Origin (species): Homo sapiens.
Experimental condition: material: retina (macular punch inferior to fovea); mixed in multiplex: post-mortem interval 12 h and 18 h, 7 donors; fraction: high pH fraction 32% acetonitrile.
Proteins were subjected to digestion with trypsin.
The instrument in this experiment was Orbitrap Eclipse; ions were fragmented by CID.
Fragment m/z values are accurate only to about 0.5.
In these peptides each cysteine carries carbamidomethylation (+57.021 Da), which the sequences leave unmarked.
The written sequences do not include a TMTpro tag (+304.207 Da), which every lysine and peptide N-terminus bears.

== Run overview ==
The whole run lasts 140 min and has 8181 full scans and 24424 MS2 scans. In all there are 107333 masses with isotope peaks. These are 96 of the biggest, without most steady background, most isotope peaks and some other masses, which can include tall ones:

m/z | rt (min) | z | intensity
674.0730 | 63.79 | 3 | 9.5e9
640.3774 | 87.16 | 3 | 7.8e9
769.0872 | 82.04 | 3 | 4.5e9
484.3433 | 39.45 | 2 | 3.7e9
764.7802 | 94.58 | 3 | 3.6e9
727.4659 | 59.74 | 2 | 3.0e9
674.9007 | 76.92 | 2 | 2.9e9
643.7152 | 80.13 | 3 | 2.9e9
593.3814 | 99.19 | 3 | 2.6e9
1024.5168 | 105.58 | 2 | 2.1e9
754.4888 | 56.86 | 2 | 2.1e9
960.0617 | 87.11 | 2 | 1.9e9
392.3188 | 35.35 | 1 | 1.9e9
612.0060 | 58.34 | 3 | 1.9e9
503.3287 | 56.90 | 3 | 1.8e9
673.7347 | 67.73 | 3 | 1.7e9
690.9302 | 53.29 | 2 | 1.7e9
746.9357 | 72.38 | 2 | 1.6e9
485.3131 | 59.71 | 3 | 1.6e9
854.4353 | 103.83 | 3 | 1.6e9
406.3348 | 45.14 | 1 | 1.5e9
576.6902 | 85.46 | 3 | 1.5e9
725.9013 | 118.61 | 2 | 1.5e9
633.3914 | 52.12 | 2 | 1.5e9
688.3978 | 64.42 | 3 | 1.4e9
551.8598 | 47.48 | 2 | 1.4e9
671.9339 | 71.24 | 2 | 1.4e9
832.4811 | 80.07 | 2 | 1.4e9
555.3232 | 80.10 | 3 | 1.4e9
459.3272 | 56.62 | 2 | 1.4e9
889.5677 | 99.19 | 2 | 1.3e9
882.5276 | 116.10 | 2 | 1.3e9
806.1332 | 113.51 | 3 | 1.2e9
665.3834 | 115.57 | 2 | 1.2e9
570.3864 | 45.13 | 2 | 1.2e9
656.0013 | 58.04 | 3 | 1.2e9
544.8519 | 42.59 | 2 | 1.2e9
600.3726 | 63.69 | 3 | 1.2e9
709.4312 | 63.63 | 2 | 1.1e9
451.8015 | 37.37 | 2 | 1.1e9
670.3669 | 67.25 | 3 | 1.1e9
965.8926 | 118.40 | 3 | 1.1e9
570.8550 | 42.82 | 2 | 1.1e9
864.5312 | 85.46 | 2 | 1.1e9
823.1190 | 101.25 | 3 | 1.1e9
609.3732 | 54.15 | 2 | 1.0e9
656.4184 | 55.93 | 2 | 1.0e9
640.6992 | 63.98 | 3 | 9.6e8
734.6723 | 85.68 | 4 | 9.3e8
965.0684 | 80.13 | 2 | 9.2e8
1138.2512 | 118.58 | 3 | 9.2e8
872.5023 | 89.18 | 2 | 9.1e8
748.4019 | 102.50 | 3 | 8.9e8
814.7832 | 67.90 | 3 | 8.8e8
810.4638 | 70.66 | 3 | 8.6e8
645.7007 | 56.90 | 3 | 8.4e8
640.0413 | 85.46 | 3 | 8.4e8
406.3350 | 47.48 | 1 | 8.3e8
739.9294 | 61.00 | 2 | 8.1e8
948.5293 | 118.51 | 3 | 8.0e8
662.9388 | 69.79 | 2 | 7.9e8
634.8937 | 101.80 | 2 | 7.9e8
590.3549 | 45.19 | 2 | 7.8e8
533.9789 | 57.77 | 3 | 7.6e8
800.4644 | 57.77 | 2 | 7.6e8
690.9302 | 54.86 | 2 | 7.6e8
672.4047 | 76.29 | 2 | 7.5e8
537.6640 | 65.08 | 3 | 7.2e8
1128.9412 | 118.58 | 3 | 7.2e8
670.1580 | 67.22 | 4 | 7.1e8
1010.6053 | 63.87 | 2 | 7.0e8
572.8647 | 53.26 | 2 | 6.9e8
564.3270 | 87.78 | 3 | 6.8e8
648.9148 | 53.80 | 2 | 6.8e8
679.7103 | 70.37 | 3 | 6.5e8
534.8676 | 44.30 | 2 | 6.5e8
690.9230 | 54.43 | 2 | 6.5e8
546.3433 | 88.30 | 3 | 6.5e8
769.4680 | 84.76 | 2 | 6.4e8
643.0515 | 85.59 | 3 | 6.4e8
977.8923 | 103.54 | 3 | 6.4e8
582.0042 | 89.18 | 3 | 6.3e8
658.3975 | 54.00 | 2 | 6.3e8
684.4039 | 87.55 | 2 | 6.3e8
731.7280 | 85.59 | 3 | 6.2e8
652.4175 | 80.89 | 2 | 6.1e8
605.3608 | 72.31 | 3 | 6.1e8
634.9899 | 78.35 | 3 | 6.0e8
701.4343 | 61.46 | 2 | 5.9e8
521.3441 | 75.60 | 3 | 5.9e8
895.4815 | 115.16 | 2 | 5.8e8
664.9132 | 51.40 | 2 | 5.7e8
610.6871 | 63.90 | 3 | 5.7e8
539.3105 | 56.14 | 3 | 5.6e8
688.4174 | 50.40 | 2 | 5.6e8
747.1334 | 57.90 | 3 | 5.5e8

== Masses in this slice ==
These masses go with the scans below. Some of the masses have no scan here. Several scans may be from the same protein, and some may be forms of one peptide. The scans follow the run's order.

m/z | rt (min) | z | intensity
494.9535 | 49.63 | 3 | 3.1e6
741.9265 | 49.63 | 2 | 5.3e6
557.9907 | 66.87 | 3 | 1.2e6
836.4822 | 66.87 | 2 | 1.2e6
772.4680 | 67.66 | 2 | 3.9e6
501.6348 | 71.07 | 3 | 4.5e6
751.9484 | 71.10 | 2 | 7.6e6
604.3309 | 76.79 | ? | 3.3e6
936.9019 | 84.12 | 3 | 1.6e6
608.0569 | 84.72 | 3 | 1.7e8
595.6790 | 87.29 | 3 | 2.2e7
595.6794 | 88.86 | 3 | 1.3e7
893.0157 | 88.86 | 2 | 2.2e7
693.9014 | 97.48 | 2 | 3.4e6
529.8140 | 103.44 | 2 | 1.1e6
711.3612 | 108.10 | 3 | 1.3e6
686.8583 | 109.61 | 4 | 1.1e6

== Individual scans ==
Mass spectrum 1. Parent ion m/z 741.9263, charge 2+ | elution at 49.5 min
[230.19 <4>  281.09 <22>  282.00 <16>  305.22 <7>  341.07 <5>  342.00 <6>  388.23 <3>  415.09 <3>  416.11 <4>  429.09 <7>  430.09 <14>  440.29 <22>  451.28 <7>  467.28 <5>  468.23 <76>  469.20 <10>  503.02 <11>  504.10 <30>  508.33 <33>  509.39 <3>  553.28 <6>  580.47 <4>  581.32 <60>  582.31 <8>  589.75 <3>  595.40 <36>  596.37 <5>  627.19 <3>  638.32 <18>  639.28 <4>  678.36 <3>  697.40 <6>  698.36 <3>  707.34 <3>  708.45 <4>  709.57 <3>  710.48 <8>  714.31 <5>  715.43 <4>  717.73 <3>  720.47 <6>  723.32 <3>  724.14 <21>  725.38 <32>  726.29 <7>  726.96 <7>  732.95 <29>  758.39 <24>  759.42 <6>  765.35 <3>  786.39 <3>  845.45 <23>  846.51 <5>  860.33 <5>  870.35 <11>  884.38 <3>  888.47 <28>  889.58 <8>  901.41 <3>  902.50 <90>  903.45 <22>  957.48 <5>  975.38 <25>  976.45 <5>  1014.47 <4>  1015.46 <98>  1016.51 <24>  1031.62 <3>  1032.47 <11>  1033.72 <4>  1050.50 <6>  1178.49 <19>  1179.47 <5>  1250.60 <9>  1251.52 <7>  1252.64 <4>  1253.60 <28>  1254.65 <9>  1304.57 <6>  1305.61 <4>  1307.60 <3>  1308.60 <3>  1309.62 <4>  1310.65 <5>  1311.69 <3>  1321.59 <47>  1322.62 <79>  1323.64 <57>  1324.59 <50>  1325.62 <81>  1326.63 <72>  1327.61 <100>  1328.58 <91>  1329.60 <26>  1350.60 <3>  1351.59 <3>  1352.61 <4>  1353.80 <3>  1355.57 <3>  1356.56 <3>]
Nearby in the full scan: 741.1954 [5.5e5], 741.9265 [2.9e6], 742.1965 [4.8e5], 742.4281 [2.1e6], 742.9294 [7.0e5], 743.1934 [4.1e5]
Best candidate: YLGSYSGK, 0.99
Peak labels: 1015.46 = y7 | 902.50 = y6 | 468.23 = b1 | 581.32 = b2 | 595.40 = y3 | 508.33 = y2 | 725.38 = b4 | 732.95 = precursor-H2O(2+) | 888.47 = b5 | 975.38 = b6 | 1016.51 = y7 isotope | 758.39 = y4 | 845.45 = y5 | 440.29 = a1 | 903.45 = y6 isotope | 638.32 = b3 | 1032.47 = b7 | 870.35 = b5-H2O | 469.20 = b1 isotope | 582.31 = b2 isotope | 889.58 = b5 isotope | 451.28 = y1 | 726.29 = b4 isotope | 759.42 = y4 isotope | 553.28 = a2 | 697.40 = a4 | 596.37 = y3 isotope | 976.45 = b6 isotope | 957.48 = b6-H2O | 846.51 = y5 isotope | 639.28 = b3 isotope | 1014.47 = b7-H2O | 509.39 = y2 isotope | 884.38 = y6-H2O | 707.34 = b4-H2O

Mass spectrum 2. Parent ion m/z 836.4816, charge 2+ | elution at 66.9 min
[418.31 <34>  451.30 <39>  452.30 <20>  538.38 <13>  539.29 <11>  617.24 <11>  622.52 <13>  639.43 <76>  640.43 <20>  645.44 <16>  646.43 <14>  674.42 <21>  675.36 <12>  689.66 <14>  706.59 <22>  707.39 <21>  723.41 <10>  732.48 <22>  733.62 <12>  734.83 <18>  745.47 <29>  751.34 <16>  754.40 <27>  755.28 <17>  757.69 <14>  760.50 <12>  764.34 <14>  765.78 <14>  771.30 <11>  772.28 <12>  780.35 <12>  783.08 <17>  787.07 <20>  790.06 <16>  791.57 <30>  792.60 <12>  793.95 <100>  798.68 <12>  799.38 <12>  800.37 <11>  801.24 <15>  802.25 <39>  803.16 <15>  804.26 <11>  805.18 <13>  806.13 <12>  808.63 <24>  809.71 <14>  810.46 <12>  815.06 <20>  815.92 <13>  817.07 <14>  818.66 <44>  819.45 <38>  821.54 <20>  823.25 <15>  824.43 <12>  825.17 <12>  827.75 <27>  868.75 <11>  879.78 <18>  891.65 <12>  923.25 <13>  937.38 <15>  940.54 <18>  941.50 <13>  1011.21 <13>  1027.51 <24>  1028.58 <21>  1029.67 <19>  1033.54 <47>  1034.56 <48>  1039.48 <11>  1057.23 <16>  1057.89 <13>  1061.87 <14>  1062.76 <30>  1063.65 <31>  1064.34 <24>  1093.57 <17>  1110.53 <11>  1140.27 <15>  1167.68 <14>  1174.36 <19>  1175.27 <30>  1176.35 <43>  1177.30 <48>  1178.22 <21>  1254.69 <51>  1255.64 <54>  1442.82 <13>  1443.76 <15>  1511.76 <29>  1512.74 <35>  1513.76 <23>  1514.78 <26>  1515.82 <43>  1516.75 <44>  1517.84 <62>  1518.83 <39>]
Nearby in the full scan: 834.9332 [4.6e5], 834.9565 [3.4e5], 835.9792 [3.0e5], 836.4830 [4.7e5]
Best candidate: IGGLSWDTSK, 0.90
Peak labels: 639.43 = y3 | 1254.69 = y9 | 1033.54 = b7 | 451.30 = y1 | 418.31 = b1 | 754.40 = y4 | 827.75 = precursor-H2O(2+) | 1027.51 = y6 | 732.48 = b5 | 640.43 = y3 isotope | 940.54 = y5 | 755.28 = y4 isotope | 645.44 = b4 | 538.38 = y2 | 941.50 = y5 isotope | 733.62 = b5 isotope

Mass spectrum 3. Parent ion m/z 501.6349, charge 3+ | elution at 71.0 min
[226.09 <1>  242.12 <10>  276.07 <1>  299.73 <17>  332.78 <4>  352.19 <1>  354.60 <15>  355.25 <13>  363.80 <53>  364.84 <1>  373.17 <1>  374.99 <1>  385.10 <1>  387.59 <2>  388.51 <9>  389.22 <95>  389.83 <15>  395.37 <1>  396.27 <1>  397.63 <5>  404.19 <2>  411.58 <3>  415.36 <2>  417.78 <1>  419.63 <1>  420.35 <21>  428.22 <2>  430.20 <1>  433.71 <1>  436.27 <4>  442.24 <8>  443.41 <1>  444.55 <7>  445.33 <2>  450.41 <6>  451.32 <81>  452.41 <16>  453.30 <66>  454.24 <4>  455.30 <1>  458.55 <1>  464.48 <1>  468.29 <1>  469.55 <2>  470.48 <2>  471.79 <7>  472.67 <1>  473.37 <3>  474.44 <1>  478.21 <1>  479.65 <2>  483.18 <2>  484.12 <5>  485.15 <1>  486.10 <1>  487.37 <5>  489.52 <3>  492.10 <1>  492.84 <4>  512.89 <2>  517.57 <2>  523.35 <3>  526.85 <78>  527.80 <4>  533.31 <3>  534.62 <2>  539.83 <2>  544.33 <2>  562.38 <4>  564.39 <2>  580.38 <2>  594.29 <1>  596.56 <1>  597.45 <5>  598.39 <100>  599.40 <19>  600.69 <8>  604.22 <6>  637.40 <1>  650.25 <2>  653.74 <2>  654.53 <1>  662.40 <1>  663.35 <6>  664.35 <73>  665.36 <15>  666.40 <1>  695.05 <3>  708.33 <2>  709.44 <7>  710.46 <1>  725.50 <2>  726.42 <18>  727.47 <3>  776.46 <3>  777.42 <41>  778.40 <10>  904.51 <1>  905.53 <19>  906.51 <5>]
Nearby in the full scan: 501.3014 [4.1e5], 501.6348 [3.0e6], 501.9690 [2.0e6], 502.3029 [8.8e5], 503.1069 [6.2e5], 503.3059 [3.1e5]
Best candidate: DIMIQFK, 0.99
Peak labels: 598.39 = y2 | 389.22 = b4(2+) | 451.32 = y1 | 526.85 = b6(2+) | 664.35 = b3 | 453.30 = b5(2+) | 363.80 = y3(2+) | 777.42 = b4 | 420.35 = y4(2+) or b1 | 905.53 = b5 | 599.40 = y2 isotope | 726.42 = y3 | 299.73 = y2(2+) | 452.41 = y1 isotope | 665.36 = b3 isotope | 778.40 = b4 isotope | 709.44 = y3-NH3 | 906.51 = b5 isotope | 533.31 = b2 | 727.47 = y3 isotope | 710.46 = y3-NH3 isotope

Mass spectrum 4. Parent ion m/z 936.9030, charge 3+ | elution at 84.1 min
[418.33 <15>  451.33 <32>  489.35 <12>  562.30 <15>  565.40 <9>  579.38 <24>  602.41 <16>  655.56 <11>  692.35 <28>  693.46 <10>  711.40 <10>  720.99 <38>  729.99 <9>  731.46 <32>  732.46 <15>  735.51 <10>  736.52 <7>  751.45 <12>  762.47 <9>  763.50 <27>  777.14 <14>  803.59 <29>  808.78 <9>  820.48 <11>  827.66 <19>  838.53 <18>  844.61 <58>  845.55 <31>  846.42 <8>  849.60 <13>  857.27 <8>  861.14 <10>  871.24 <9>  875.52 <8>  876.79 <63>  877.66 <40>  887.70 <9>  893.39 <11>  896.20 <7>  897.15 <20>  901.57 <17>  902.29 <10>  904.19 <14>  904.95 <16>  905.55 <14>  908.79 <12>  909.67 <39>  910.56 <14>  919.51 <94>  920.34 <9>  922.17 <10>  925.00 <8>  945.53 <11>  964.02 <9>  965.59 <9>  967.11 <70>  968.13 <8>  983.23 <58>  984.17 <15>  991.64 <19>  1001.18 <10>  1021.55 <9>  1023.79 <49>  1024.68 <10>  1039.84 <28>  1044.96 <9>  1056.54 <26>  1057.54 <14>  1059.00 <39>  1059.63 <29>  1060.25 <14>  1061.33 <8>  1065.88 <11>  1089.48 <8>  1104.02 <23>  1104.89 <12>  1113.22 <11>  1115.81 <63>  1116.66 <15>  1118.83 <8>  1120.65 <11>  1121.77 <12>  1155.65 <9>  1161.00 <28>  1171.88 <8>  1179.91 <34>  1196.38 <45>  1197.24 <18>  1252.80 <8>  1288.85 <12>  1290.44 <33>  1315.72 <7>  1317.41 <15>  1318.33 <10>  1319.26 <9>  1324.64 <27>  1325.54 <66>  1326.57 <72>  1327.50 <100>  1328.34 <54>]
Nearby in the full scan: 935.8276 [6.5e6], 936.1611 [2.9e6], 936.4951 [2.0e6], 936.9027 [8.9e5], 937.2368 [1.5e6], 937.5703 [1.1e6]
Best candidate: LALELPDVTKEDLAIQK, 0.99
Peak labels: 967.11 = b12(2+) | 1115.81 = b15(2+) | 876.79 = y5 | 983.23 = y12(2+) | 844.61 = b5 | 1023.79 = b13(2+) | 1196.38 = y16(2+) | 877.66 = y5 isotope | 909.67 = b11(2+) | 1059.00 = b14(2+) | 1179.91 = b16(2+) | 731.46 = b4 | 451.33 = y1 | 845.55 = b5 isotope | 1039.84 = y13(2+) | 692.35 = y3 | 1161.00 = y15(2+) | 763.50 = y4 | 1056.54 = b7 | 579.38 = y2 | 827.66 = y9(2+) | 991.64 = y6 | 602.41 = b3 | 732.46 = b4 isotope | 418.33 = b1 | 1057.54 = b7 isotope | 777.14 = y8(2+) | 489.35 = b2 | 1120.65 = y7 | 693.46 = y3 isotope | 1155.65 = b8

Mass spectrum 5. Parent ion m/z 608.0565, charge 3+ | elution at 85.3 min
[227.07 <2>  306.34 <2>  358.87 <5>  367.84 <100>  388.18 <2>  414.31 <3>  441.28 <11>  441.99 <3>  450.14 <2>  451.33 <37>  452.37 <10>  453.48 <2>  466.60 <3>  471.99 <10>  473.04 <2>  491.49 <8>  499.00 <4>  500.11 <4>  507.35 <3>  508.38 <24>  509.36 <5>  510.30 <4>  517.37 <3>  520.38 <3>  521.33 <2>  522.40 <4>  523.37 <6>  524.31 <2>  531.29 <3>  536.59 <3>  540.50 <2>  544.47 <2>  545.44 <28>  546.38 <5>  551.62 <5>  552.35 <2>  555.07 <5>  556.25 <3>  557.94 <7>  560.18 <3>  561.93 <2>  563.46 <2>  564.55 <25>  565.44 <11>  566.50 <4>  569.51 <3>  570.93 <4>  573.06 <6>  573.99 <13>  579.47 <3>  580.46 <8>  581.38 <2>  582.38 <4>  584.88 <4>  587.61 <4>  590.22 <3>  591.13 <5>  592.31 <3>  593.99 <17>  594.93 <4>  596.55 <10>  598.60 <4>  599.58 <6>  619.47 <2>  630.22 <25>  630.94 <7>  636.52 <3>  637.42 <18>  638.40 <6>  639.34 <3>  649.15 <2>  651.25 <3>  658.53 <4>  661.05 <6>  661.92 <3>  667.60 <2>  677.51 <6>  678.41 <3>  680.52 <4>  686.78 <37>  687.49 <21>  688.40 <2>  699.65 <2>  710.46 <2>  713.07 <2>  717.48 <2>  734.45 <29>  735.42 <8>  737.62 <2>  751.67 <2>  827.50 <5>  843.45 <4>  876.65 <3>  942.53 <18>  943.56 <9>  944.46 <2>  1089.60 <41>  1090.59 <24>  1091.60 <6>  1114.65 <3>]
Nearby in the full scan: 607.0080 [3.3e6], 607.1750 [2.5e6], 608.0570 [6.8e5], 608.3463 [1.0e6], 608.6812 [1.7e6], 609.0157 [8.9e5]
Best candidate: unknown

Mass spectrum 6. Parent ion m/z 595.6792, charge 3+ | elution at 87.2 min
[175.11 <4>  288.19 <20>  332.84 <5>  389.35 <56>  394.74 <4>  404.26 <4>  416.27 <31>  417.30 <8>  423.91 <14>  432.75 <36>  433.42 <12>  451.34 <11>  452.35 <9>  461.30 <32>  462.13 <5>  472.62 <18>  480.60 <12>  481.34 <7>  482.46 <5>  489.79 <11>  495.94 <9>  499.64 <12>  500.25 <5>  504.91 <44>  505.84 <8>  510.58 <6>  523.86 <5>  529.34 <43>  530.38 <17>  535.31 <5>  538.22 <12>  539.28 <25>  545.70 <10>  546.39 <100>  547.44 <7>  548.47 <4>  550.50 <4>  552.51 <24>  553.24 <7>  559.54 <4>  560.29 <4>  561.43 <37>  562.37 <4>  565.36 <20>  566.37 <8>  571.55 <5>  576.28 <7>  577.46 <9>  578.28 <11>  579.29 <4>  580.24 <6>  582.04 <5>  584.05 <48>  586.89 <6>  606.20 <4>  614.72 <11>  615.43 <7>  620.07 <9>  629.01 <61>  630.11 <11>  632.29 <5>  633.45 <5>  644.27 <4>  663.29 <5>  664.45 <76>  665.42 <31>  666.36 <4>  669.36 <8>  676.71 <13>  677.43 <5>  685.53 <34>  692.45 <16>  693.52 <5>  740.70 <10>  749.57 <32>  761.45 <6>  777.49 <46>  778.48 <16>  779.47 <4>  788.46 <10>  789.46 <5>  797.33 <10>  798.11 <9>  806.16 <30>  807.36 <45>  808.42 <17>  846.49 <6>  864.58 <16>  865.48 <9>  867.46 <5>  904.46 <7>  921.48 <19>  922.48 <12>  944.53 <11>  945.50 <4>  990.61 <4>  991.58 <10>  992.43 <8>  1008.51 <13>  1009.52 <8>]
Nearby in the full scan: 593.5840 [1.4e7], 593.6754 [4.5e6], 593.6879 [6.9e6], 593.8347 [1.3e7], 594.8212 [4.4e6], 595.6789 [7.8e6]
Best candidate: FIVLSNN(deam)YLQIR, 0.95
Peak labels: 664.45 = b3 | 629.01 = b8(2+) | 777.49 = b4 | 807.36 = y6 | 504.91 = y8(2+) | 529.34 = y4 | 561.43 = y9(2+) | 685.53 = b9(2+) | 749.57 = b10(2+) | 461.30 = y7(2+) | 665.42 = b3 isotope | 416.27 = y3 | 806.16 = b11(2+) | 288.19 = y2 | 565.36 = b2 | 921.48 = y7 | 808.42 = y6 isotope | 530.38 = y4 isotope | 864.58 = b5 | 778.48 = b4 isotope | 692.45 = y5 | 1008.51 = y8 | 922.48 = y7 isotope | 489.79 = b6(2+) | 495.94 = y8-H2O(2+) | 865.48 = b5 isotope | 620.07 = b8-H2O(2+) | 566.37 = b2 isotope | 417.30 = y3 isotope | 1009.52 = y8 isotope | 904.46 = y7-NH3 | 846.49 = b5-H2O | 693.52 = y5 isotope | 175.11 = y1 | 404.26 = y6(2+)

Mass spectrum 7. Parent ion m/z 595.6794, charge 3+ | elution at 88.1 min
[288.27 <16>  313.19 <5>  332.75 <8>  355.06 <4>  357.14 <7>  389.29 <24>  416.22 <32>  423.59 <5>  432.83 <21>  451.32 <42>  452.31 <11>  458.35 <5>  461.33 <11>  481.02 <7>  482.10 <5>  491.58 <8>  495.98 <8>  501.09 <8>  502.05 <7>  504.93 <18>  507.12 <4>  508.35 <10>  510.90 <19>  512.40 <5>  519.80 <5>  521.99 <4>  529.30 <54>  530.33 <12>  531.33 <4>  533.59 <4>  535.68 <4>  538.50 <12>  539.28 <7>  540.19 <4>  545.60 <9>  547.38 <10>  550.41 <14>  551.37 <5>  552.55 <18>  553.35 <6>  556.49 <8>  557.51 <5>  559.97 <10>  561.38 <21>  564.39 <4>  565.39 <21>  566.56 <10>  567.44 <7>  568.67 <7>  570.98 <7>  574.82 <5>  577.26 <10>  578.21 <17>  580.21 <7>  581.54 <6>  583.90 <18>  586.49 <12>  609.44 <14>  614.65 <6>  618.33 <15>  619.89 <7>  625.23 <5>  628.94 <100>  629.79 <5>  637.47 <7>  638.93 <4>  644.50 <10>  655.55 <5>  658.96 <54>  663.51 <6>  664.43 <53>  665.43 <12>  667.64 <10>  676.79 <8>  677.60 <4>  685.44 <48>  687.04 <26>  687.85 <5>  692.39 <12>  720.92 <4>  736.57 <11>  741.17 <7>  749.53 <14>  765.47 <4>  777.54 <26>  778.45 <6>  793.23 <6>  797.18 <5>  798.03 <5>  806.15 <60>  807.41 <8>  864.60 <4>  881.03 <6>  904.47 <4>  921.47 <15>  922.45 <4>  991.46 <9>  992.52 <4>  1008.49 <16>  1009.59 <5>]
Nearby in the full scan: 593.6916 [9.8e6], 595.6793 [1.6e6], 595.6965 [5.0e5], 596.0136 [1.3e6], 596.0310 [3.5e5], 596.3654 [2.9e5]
Same precursor as scan 6. Shared peaks include that scan's y4, y5, y6, y7, y7(2+), y8, y8(2+) and y9(2+).
Best candidate: FIVLSNN(deam)YLQIR, 0.80 / FIVLSN(deam)NYLQIR, 0.15
The peaks do not settle the modification site.
Peak labels for the first candidate: 628.94 = b8(2+) | 806.15 = b11(2+) | 529.30 = y4 | 664.43 = b3 | 685.44 = b9(2+) | 416.22 = y3 | 777.54 = b4 | 561.38 = y9(2+) | 565.39 = b2 | 504.93 = y8(2+) | 1008.49 = y8 | 288.27 = y2 | 921.47 = y7 | 749.53 = b10(2+) or a4 | 692.39 = y5 | 530.33 = y4 isotope | 538.50 = b7-H2O(2+) | 665.43 = b3 isotope | 461.33 = y7(2+) | 566.56 = b2 isotope | 667.64 = y11(2+) | 547.38 = b2-H2O or b7(2+) | 991.46 = y8-NH3 | 807.41 = y6 | 778.45 = b4 isotope | 1009.59 = y8 isotope | 864.60 = b5 | 992.52 = y8-NH3 isotope | 922.45 = y7 isotope

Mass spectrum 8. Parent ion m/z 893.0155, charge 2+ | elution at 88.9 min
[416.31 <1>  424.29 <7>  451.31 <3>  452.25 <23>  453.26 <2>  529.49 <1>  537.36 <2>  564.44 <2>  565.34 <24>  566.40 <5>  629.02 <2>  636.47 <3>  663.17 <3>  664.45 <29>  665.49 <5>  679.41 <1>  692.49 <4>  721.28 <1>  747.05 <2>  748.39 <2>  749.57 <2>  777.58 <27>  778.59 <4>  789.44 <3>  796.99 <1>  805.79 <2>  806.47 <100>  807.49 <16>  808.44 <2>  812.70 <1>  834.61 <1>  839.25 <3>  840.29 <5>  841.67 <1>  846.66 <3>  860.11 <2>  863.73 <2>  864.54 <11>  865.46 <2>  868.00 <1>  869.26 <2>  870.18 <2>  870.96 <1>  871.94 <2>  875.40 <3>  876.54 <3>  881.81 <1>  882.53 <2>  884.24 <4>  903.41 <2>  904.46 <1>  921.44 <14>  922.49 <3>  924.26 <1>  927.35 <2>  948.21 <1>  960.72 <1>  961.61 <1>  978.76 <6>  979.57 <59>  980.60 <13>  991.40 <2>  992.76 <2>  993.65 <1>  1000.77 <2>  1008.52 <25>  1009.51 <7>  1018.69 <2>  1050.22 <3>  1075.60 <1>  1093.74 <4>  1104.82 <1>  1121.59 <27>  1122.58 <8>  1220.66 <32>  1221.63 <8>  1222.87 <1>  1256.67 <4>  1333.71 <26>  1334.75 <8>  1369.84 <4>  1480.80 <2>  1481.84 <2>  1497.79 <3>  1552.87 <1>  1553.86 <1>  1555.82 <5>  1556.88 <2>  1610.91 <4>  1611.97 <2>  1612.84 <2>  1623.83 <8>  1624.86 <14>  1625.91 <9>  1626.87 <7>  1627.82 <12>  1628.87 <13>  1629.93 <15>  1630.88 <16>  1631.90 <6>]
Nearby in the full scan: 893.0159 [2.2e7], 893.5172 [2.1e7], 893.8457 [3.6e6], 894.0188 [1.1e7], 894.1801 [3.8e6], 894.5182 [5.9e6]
Same neutral mass as scan 6, at another charge, but 2 min later. A modification may sit on another residue here, which would move the fragments between the two sites. Shared peaks include that scan's b2, b3, b4, b5, y5, y7 and y8.
Best candidate: FIVLSN(deam)NYLQIR, 0.85 / FIVLSNN(deam)YLQIR, 0.10
The peaks do not settle the modification site.
Peak labels for the first candidate: 806.47 = y6 | 979.57 = b6 | 1220.66 = y10 | 664.45 = b3 | 1121.59 = y9 | 777.58 = b4 | 1333.71 = y11 | 1008.52 = y8 | 565.34 = b2 | 452.25 = b1 | 807.49 = y6 isotope | 921.44 = y7 | 980.60 = b6 isotope | 864.54 = b5 | 1334.75 = y11 isotope | 1221.63 = y10 isotope | 1122.58 = y9 isotope | 424.29 = a1 | 1009.51 = y8 isotope | 665.49 = b3 isotope | 566.40 = b2 isotope | 692.49 = y5 | 1610.91 = b11 | 1369.84 = b9 | 1093.74 = b7 | 778.59 = b4 isotope | 1256.67 = b8 | 1497.79 = b10 | 846.66 = b5-H2O | 922.49 = y7 isotope | 636.47 = a3 | 789.44 = y6-NH3 | 537.36 = a2 | 865.46 = b5 isotope | 453.26 = b1 isotope | 1480.80 = b10-NH3 | 1611.97 = b11 isotope | 1481.84 = b10-NH3 isotope

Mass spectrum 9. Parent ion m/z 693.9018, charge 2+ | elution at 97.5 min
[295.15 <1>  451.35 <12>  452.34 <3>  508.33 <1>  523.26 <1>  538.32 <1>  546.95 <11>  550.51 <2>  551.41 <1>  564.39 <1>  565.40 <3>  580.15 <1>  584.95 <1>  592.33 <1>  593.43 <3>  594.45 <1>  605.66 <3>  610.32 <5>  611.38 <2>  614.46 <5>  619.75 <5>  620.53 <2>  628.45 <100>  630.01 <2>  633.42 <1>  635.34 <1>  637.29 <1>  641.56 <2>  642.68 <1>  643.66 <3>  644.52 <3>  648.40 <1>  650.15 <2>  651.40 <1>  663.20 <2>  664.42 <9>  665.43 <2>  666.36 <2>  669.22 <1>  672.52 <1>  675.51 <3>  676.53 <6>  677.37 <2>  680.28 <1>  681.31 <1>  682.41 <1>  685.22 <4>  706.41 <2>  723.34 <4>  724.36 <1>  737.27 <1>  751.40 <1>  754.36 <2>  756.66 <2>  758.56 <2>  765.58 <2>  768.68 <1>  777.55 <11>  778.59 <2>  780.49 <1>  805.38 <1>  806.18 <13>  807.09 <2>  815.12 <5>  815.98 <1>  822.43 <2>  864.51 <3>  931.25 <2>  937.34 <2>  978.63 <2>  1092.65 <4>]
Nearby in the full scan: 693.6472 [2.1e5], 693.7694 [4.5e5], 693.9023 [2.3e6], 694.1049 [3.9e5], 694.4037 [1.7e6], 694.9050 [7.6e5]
Compared with scan 6, this peptide measures about 398.23 Da lighter. Shared peaks include that scan's b2, b3, b4 and b5. Shifted by that mass: that scan's y8 to 610.32 (y5 here).
Best candidate: FIVLSNNYL, 0.99
Peak labels: 777.55 = b4 | 664.42 = b3 | 610.32 = y5 | 1092.65 = b7 | 723.34 = y6 | 565.40 = b2 | 864.51 = b5 | 452.34 = b1 | 778.59 = b4 isotope | 822.43 = y7 | 706.41 = y6-NH3 | 665.43 = b3 isotope | 611.38 = y5 isotope | 724.36 = y6 isotope

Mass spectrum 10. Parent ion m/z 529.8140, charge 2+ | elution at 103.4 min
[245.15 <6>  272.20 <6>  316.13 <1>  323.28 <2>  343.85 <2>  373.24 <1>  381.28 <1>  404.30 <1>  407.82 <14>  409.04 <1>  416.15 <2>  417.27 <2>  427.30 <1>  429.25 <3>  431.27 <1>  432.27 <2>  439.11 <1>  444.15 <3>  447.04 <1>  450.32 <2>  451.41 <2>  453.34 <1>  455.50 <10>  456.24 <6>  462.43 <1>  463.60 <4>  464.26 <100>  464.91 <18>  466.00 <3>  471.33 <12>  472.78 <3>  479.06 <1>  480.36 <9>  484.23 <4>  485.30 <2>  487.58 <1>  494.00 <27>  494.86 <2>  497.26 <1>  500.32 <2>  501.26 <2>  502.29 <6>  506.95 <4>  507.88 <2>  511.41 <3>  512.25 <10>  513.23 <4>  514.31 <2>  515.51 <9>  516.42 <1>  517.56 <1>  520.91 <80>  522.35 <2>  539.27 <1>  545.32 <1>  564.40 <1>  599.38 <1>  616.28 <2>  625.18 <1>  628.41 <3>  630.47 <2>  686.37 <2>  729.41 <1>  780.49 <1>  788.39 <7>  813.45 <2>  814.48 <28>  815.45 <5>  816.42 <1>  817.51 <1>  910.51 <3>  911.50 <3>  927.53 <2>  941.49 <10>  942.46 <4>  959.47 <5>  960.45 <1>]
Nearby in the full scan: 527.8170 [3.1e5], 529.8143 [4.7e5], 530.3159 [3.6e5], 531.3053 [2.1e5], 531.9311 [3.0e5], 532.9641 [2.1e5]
Best candidate: no peptide assigned

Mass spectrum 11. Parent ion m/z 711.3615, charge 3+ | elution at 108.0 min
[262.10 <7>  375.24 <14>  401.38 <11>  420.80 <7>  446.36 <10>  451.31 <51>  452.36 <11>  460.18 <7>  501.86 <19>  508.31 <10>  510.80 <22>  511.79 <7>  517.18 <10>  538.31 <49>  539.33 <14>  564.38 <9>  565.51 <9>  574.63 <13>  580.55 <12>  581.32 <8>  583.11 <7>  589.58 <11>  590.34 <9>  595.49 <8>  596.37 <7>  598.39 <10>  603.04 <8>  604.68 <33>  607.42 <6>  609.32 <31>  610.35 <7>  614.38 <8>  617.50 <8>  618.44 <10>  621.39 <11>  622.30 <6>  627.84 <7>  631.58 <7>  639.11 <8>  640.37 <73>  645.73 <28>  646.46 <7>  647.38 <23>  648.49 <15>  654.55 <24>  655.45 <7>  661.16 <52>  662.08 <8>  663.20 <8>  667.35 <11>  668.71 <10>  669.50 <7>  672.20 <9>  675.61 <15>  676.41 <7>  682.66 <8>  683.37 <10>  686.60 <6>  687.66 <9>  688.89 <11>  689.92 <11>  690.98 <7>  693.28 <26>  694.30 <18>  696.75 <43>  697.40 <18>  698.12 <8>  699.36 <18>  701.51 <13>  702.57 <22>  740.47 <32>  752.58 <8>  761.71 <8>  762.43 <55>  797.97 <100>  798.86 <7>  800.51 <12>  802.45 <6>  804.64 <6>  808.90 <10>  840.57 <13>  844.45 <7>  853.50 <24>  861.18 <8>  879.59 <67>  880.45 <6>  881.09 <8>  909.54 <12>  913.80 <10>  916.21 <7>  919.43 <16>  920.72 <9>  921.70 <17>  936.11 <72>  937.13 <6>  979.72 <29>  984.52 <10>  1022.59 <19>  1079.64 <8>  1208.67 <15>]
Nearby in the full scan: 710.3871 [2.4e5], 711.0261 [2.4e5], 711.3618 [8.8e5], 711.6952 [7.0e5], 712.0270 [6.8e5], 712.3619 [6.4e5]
Best candidate: DSPESVTQMLMAYLSR, 0.90
Peak labels: 797.97 = b12(2+) | 640.37 = b9(2+) | 936.11 = b14(2+) | 879.59 = b13(2+) | 762.43 = b11(2+) | 538.31 = y4 | 696.75 = b10(2+) | 740.47 = y6 | 609.32 = y5 | 979.72 = b15(2+) | 853.50 = y7 | 919.43 = b6 | 375.24 = y3 | 539.33 = y4 isotope | 984.52 = y8 | 262.10 = y2 | 610.35 = y5 isotope | 802.45 = b5-H2O | 607.42 = y10(2+)

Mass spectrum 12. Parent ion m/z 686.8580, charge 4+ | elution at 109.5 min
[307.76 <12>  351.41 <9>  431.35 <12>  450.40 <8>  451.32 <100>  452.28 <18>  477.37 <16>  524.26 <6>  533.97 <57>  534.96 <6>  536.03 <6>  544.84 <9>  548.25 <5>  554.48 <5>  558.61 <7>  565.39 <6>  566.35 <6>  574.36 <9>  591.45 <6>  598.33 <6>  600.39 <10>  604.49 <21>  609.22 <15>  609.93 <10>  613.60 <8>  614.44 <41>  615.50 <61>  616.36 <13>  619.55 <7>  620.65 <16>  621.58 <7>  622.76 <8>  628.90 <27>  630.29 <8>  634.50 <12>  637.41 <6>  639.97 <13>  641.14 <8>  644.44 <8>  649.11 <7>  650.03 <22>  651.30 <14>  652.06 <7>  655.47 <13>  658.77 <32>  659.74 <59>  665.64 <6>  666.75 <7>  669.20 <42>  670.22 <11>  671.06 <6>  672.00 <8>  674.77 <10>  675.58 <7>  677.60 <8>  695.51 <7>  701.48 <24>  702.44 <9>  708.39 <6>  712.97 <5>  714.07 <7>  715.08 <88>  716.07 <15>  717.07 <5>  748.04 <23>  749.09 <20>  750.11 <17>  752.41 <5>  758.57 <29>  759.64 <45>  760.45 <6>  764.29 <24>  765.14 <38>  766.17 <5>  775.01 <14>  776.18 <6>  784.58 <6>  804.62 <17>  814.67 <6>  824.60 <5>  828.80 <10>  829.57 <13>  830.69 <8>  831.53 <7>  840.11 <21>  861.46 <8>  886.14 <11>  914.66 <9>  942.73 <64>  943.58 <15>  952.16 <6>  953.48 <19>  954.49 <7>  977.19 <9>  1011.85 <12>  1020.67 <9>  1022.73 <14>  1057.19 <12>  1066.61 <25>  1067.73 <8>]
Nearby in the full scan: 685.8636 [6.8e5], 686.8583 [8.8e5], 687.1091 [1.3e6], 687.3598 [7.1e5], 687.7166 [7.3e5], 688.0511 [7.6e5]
Best candidate: YNLEELYQAVENLCSYK, 0.99
Peak labels: 451.32 = y1 | 715.08 = b9(2+) | 942.73 = b13(2+) | 615.50 = b7(2+) | 533.97 = b6(2+) | 614.44 = y2 | 658.77 = y8(2+) | 758.57 = y10(2+) | 1066.61 = b6 | 701.48 = y3 | 840.11 = y11(2+) | 953.48 = b5 | 452.28 = y1 isotope | 1022.73 = b14(2+) | 307.76 = y2(2+) | 1057.19 = b15-H2O(2+) | 431.35 = y4(2+) | 886.14 = b12(2+) | 351.41 = y3(2+) | 544.84 = y6(2+) | 702.44 = y3 isotope | 861.46 = y4 | 1067.73 = b6 isotope | 695.51 = b3 | 954.49 = b5 isotope | 824.60 = b4

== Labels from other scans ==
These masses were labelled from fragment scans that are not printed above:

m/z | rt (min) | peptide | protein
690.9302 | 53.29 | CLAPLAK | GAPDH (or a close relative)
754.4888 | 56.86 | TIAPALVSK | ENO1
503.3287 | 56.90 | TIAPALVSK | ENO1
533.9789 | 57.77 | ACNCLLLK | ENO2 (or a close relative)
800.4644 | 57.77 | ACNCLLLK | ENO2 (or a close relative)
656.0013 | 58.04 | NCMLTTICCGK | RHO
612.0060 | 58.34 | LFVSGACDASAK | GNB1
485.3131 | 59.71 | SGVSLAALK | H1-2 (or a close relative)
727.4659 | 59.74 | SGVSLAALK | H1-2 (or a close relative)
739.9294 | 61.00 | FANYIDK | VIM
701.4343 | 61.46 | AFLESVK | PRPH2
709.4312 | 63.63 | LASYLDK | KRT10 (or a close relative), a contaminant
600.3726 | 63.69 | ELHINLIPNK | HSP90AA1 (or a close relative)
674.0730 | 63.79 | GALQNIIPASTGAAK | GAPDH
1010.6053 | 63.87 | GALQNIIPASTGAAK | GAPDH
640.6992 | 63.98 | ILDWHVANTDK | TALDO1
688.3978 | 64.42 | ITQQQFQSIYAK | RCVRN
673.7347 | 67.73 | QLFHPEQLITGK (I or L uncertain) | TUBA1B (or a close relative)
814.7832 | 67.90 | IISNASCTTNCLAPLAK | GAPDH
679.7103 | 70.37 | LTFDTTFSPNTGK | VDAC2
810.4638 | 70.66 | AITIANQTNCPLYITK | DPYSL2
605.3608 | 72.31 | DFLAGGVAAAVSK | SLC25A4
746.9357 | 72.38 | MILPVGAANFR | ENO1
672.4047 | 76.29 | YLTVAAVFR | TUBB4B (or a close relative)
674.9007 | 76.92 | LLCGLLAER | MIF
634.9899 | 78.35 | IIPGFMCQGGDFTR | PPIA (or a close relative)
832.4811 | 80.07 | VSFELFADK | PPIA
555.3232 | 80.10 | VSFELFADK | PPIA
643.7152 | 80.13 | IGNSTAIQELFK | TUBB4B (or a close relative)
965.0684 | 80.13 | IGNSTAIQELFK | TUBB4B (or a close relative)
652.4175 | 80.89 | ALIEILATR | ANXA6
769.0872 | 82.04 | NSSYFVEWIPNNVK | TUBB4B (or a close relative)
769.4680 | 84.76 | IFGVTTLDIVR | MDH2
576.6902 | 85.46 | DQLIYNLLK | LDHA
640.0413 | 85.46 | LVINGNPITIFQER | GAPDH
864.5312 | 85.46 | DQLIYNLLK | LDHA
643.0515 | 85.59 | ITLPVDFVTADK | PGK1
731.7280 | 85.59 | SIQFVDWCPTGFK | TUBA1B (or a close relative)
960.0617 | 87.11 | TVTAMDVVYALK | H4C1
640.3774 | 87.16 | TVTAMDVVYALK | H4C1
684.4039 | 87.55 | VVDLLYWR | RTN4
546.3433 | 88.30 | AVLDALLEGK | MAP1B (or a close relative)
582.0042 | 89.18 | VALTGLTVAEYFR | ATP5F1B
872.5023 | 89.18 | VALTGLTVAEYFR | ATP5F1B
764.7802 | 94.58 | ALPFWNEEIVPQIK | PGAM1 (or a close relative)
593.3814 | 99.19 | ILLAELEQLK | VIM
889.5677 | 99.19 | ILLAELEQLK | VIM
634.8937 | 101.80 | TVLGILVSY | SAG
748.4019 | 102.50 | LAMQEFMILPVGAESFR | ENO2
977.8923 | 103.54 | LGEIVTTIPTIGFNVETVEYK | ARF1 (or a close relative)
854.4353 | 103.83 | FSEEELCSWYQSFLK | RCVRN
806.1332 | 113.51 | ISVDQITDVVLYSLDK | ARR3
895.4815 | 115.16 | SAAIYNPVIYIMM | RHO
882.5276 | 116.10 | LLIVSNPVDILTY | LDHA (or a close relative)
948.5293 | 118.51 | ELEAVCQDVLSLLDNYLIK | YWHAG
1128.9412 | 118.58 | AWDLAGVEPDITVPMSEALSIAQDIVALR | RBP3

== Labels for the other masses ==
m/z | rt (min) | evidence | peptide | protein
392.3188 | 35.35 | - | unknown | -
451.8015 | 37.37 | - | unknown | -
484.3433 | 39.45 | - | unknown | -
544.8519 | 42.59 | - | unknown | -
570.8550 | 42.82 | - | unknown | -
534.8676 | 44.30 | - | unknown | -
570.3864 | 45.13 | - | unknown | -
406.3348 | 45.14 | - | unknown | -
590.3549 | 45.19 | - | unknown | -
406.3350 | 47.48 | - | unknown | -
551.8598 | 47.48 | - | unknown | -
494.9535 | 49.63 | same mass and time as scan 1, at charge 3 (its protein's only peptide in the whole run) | YLGSYSGK | IGSF8 (rests on one peptide)
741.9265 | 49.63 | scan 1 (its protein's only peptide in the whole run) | YLGSYSGK | IGSF8 (rests on one peptide)
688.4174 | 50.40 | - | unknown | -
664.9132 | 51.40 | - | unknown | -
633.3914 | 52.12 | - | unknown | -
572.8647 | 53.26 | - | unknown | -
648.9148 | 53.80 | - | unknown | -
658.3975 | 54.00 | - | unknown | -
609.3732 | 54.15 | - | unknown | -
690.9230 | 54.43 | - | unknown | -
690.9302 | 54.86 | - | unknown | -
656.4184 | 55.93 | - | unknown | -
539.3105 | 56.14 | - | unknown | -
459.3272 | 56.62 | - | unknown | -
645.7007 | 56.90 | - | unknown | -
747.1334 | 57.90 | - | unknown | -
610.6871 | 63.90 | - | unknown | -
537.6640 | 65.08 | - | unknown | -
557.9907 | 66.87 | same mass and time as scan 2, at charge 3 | IGGLSWDTSK | HNRNPDL
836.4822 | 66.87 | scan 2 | IGGLSWDTSK | HNRNPDL
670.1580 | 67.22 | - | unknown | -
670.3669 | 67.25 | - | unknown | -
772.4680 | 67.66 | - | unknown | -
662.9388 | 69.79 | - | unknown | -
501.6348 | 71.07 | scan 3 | DIMIQFK | CUL4B
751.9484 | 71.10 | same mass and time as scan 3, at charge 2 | DIMIQFK | CUL4B
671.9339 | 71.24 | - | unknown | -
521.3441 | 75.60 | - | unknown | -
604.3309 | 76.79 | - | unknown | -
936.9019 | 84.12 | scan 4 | LALELPDVTKEDLAIQK | RMDN3
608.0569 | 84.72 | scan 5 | unknown | -
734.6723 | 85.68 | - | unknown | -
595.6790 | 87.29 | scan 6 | FIVLSNN(deam)YLQIR | NCAM1
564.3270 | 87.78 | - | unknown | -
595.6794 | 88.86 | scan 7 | FIVLSNN(deam)YLQIR (site uncertain) | NCAM1
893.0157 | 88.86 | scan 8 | FIVLSN(deam)NYLQIR (site uncertain) | NCAM1
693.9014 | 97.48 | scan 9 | FIVLSNNYL | NCAM1
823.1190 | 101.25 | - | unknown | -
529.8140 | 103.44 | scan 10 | unknown | -
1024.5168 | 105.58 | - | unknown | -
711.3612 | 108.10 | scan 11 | DSPESVTQMLMAYLSR | ARHGAP32
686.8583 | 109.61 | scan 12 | YNLEELYQAVENLCSYK | CUL4B
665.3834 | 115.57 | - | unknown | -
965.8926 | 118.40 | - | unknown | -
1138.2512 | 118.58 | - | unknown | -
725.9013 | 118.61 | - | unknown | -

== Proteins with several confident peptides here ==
- Scans 3 and 12: 2 peptides of Cullin-4B (CUL4B, Q13620). These scans cover residues 235-251 and 657-663 of its 913 residues.
- Scans 6, 7, 8 and 9: 2 peptides of Neural cell adhesion molecule 1 (NCAM1, P13591). These scans cover residues 166-177 of its 858 residues.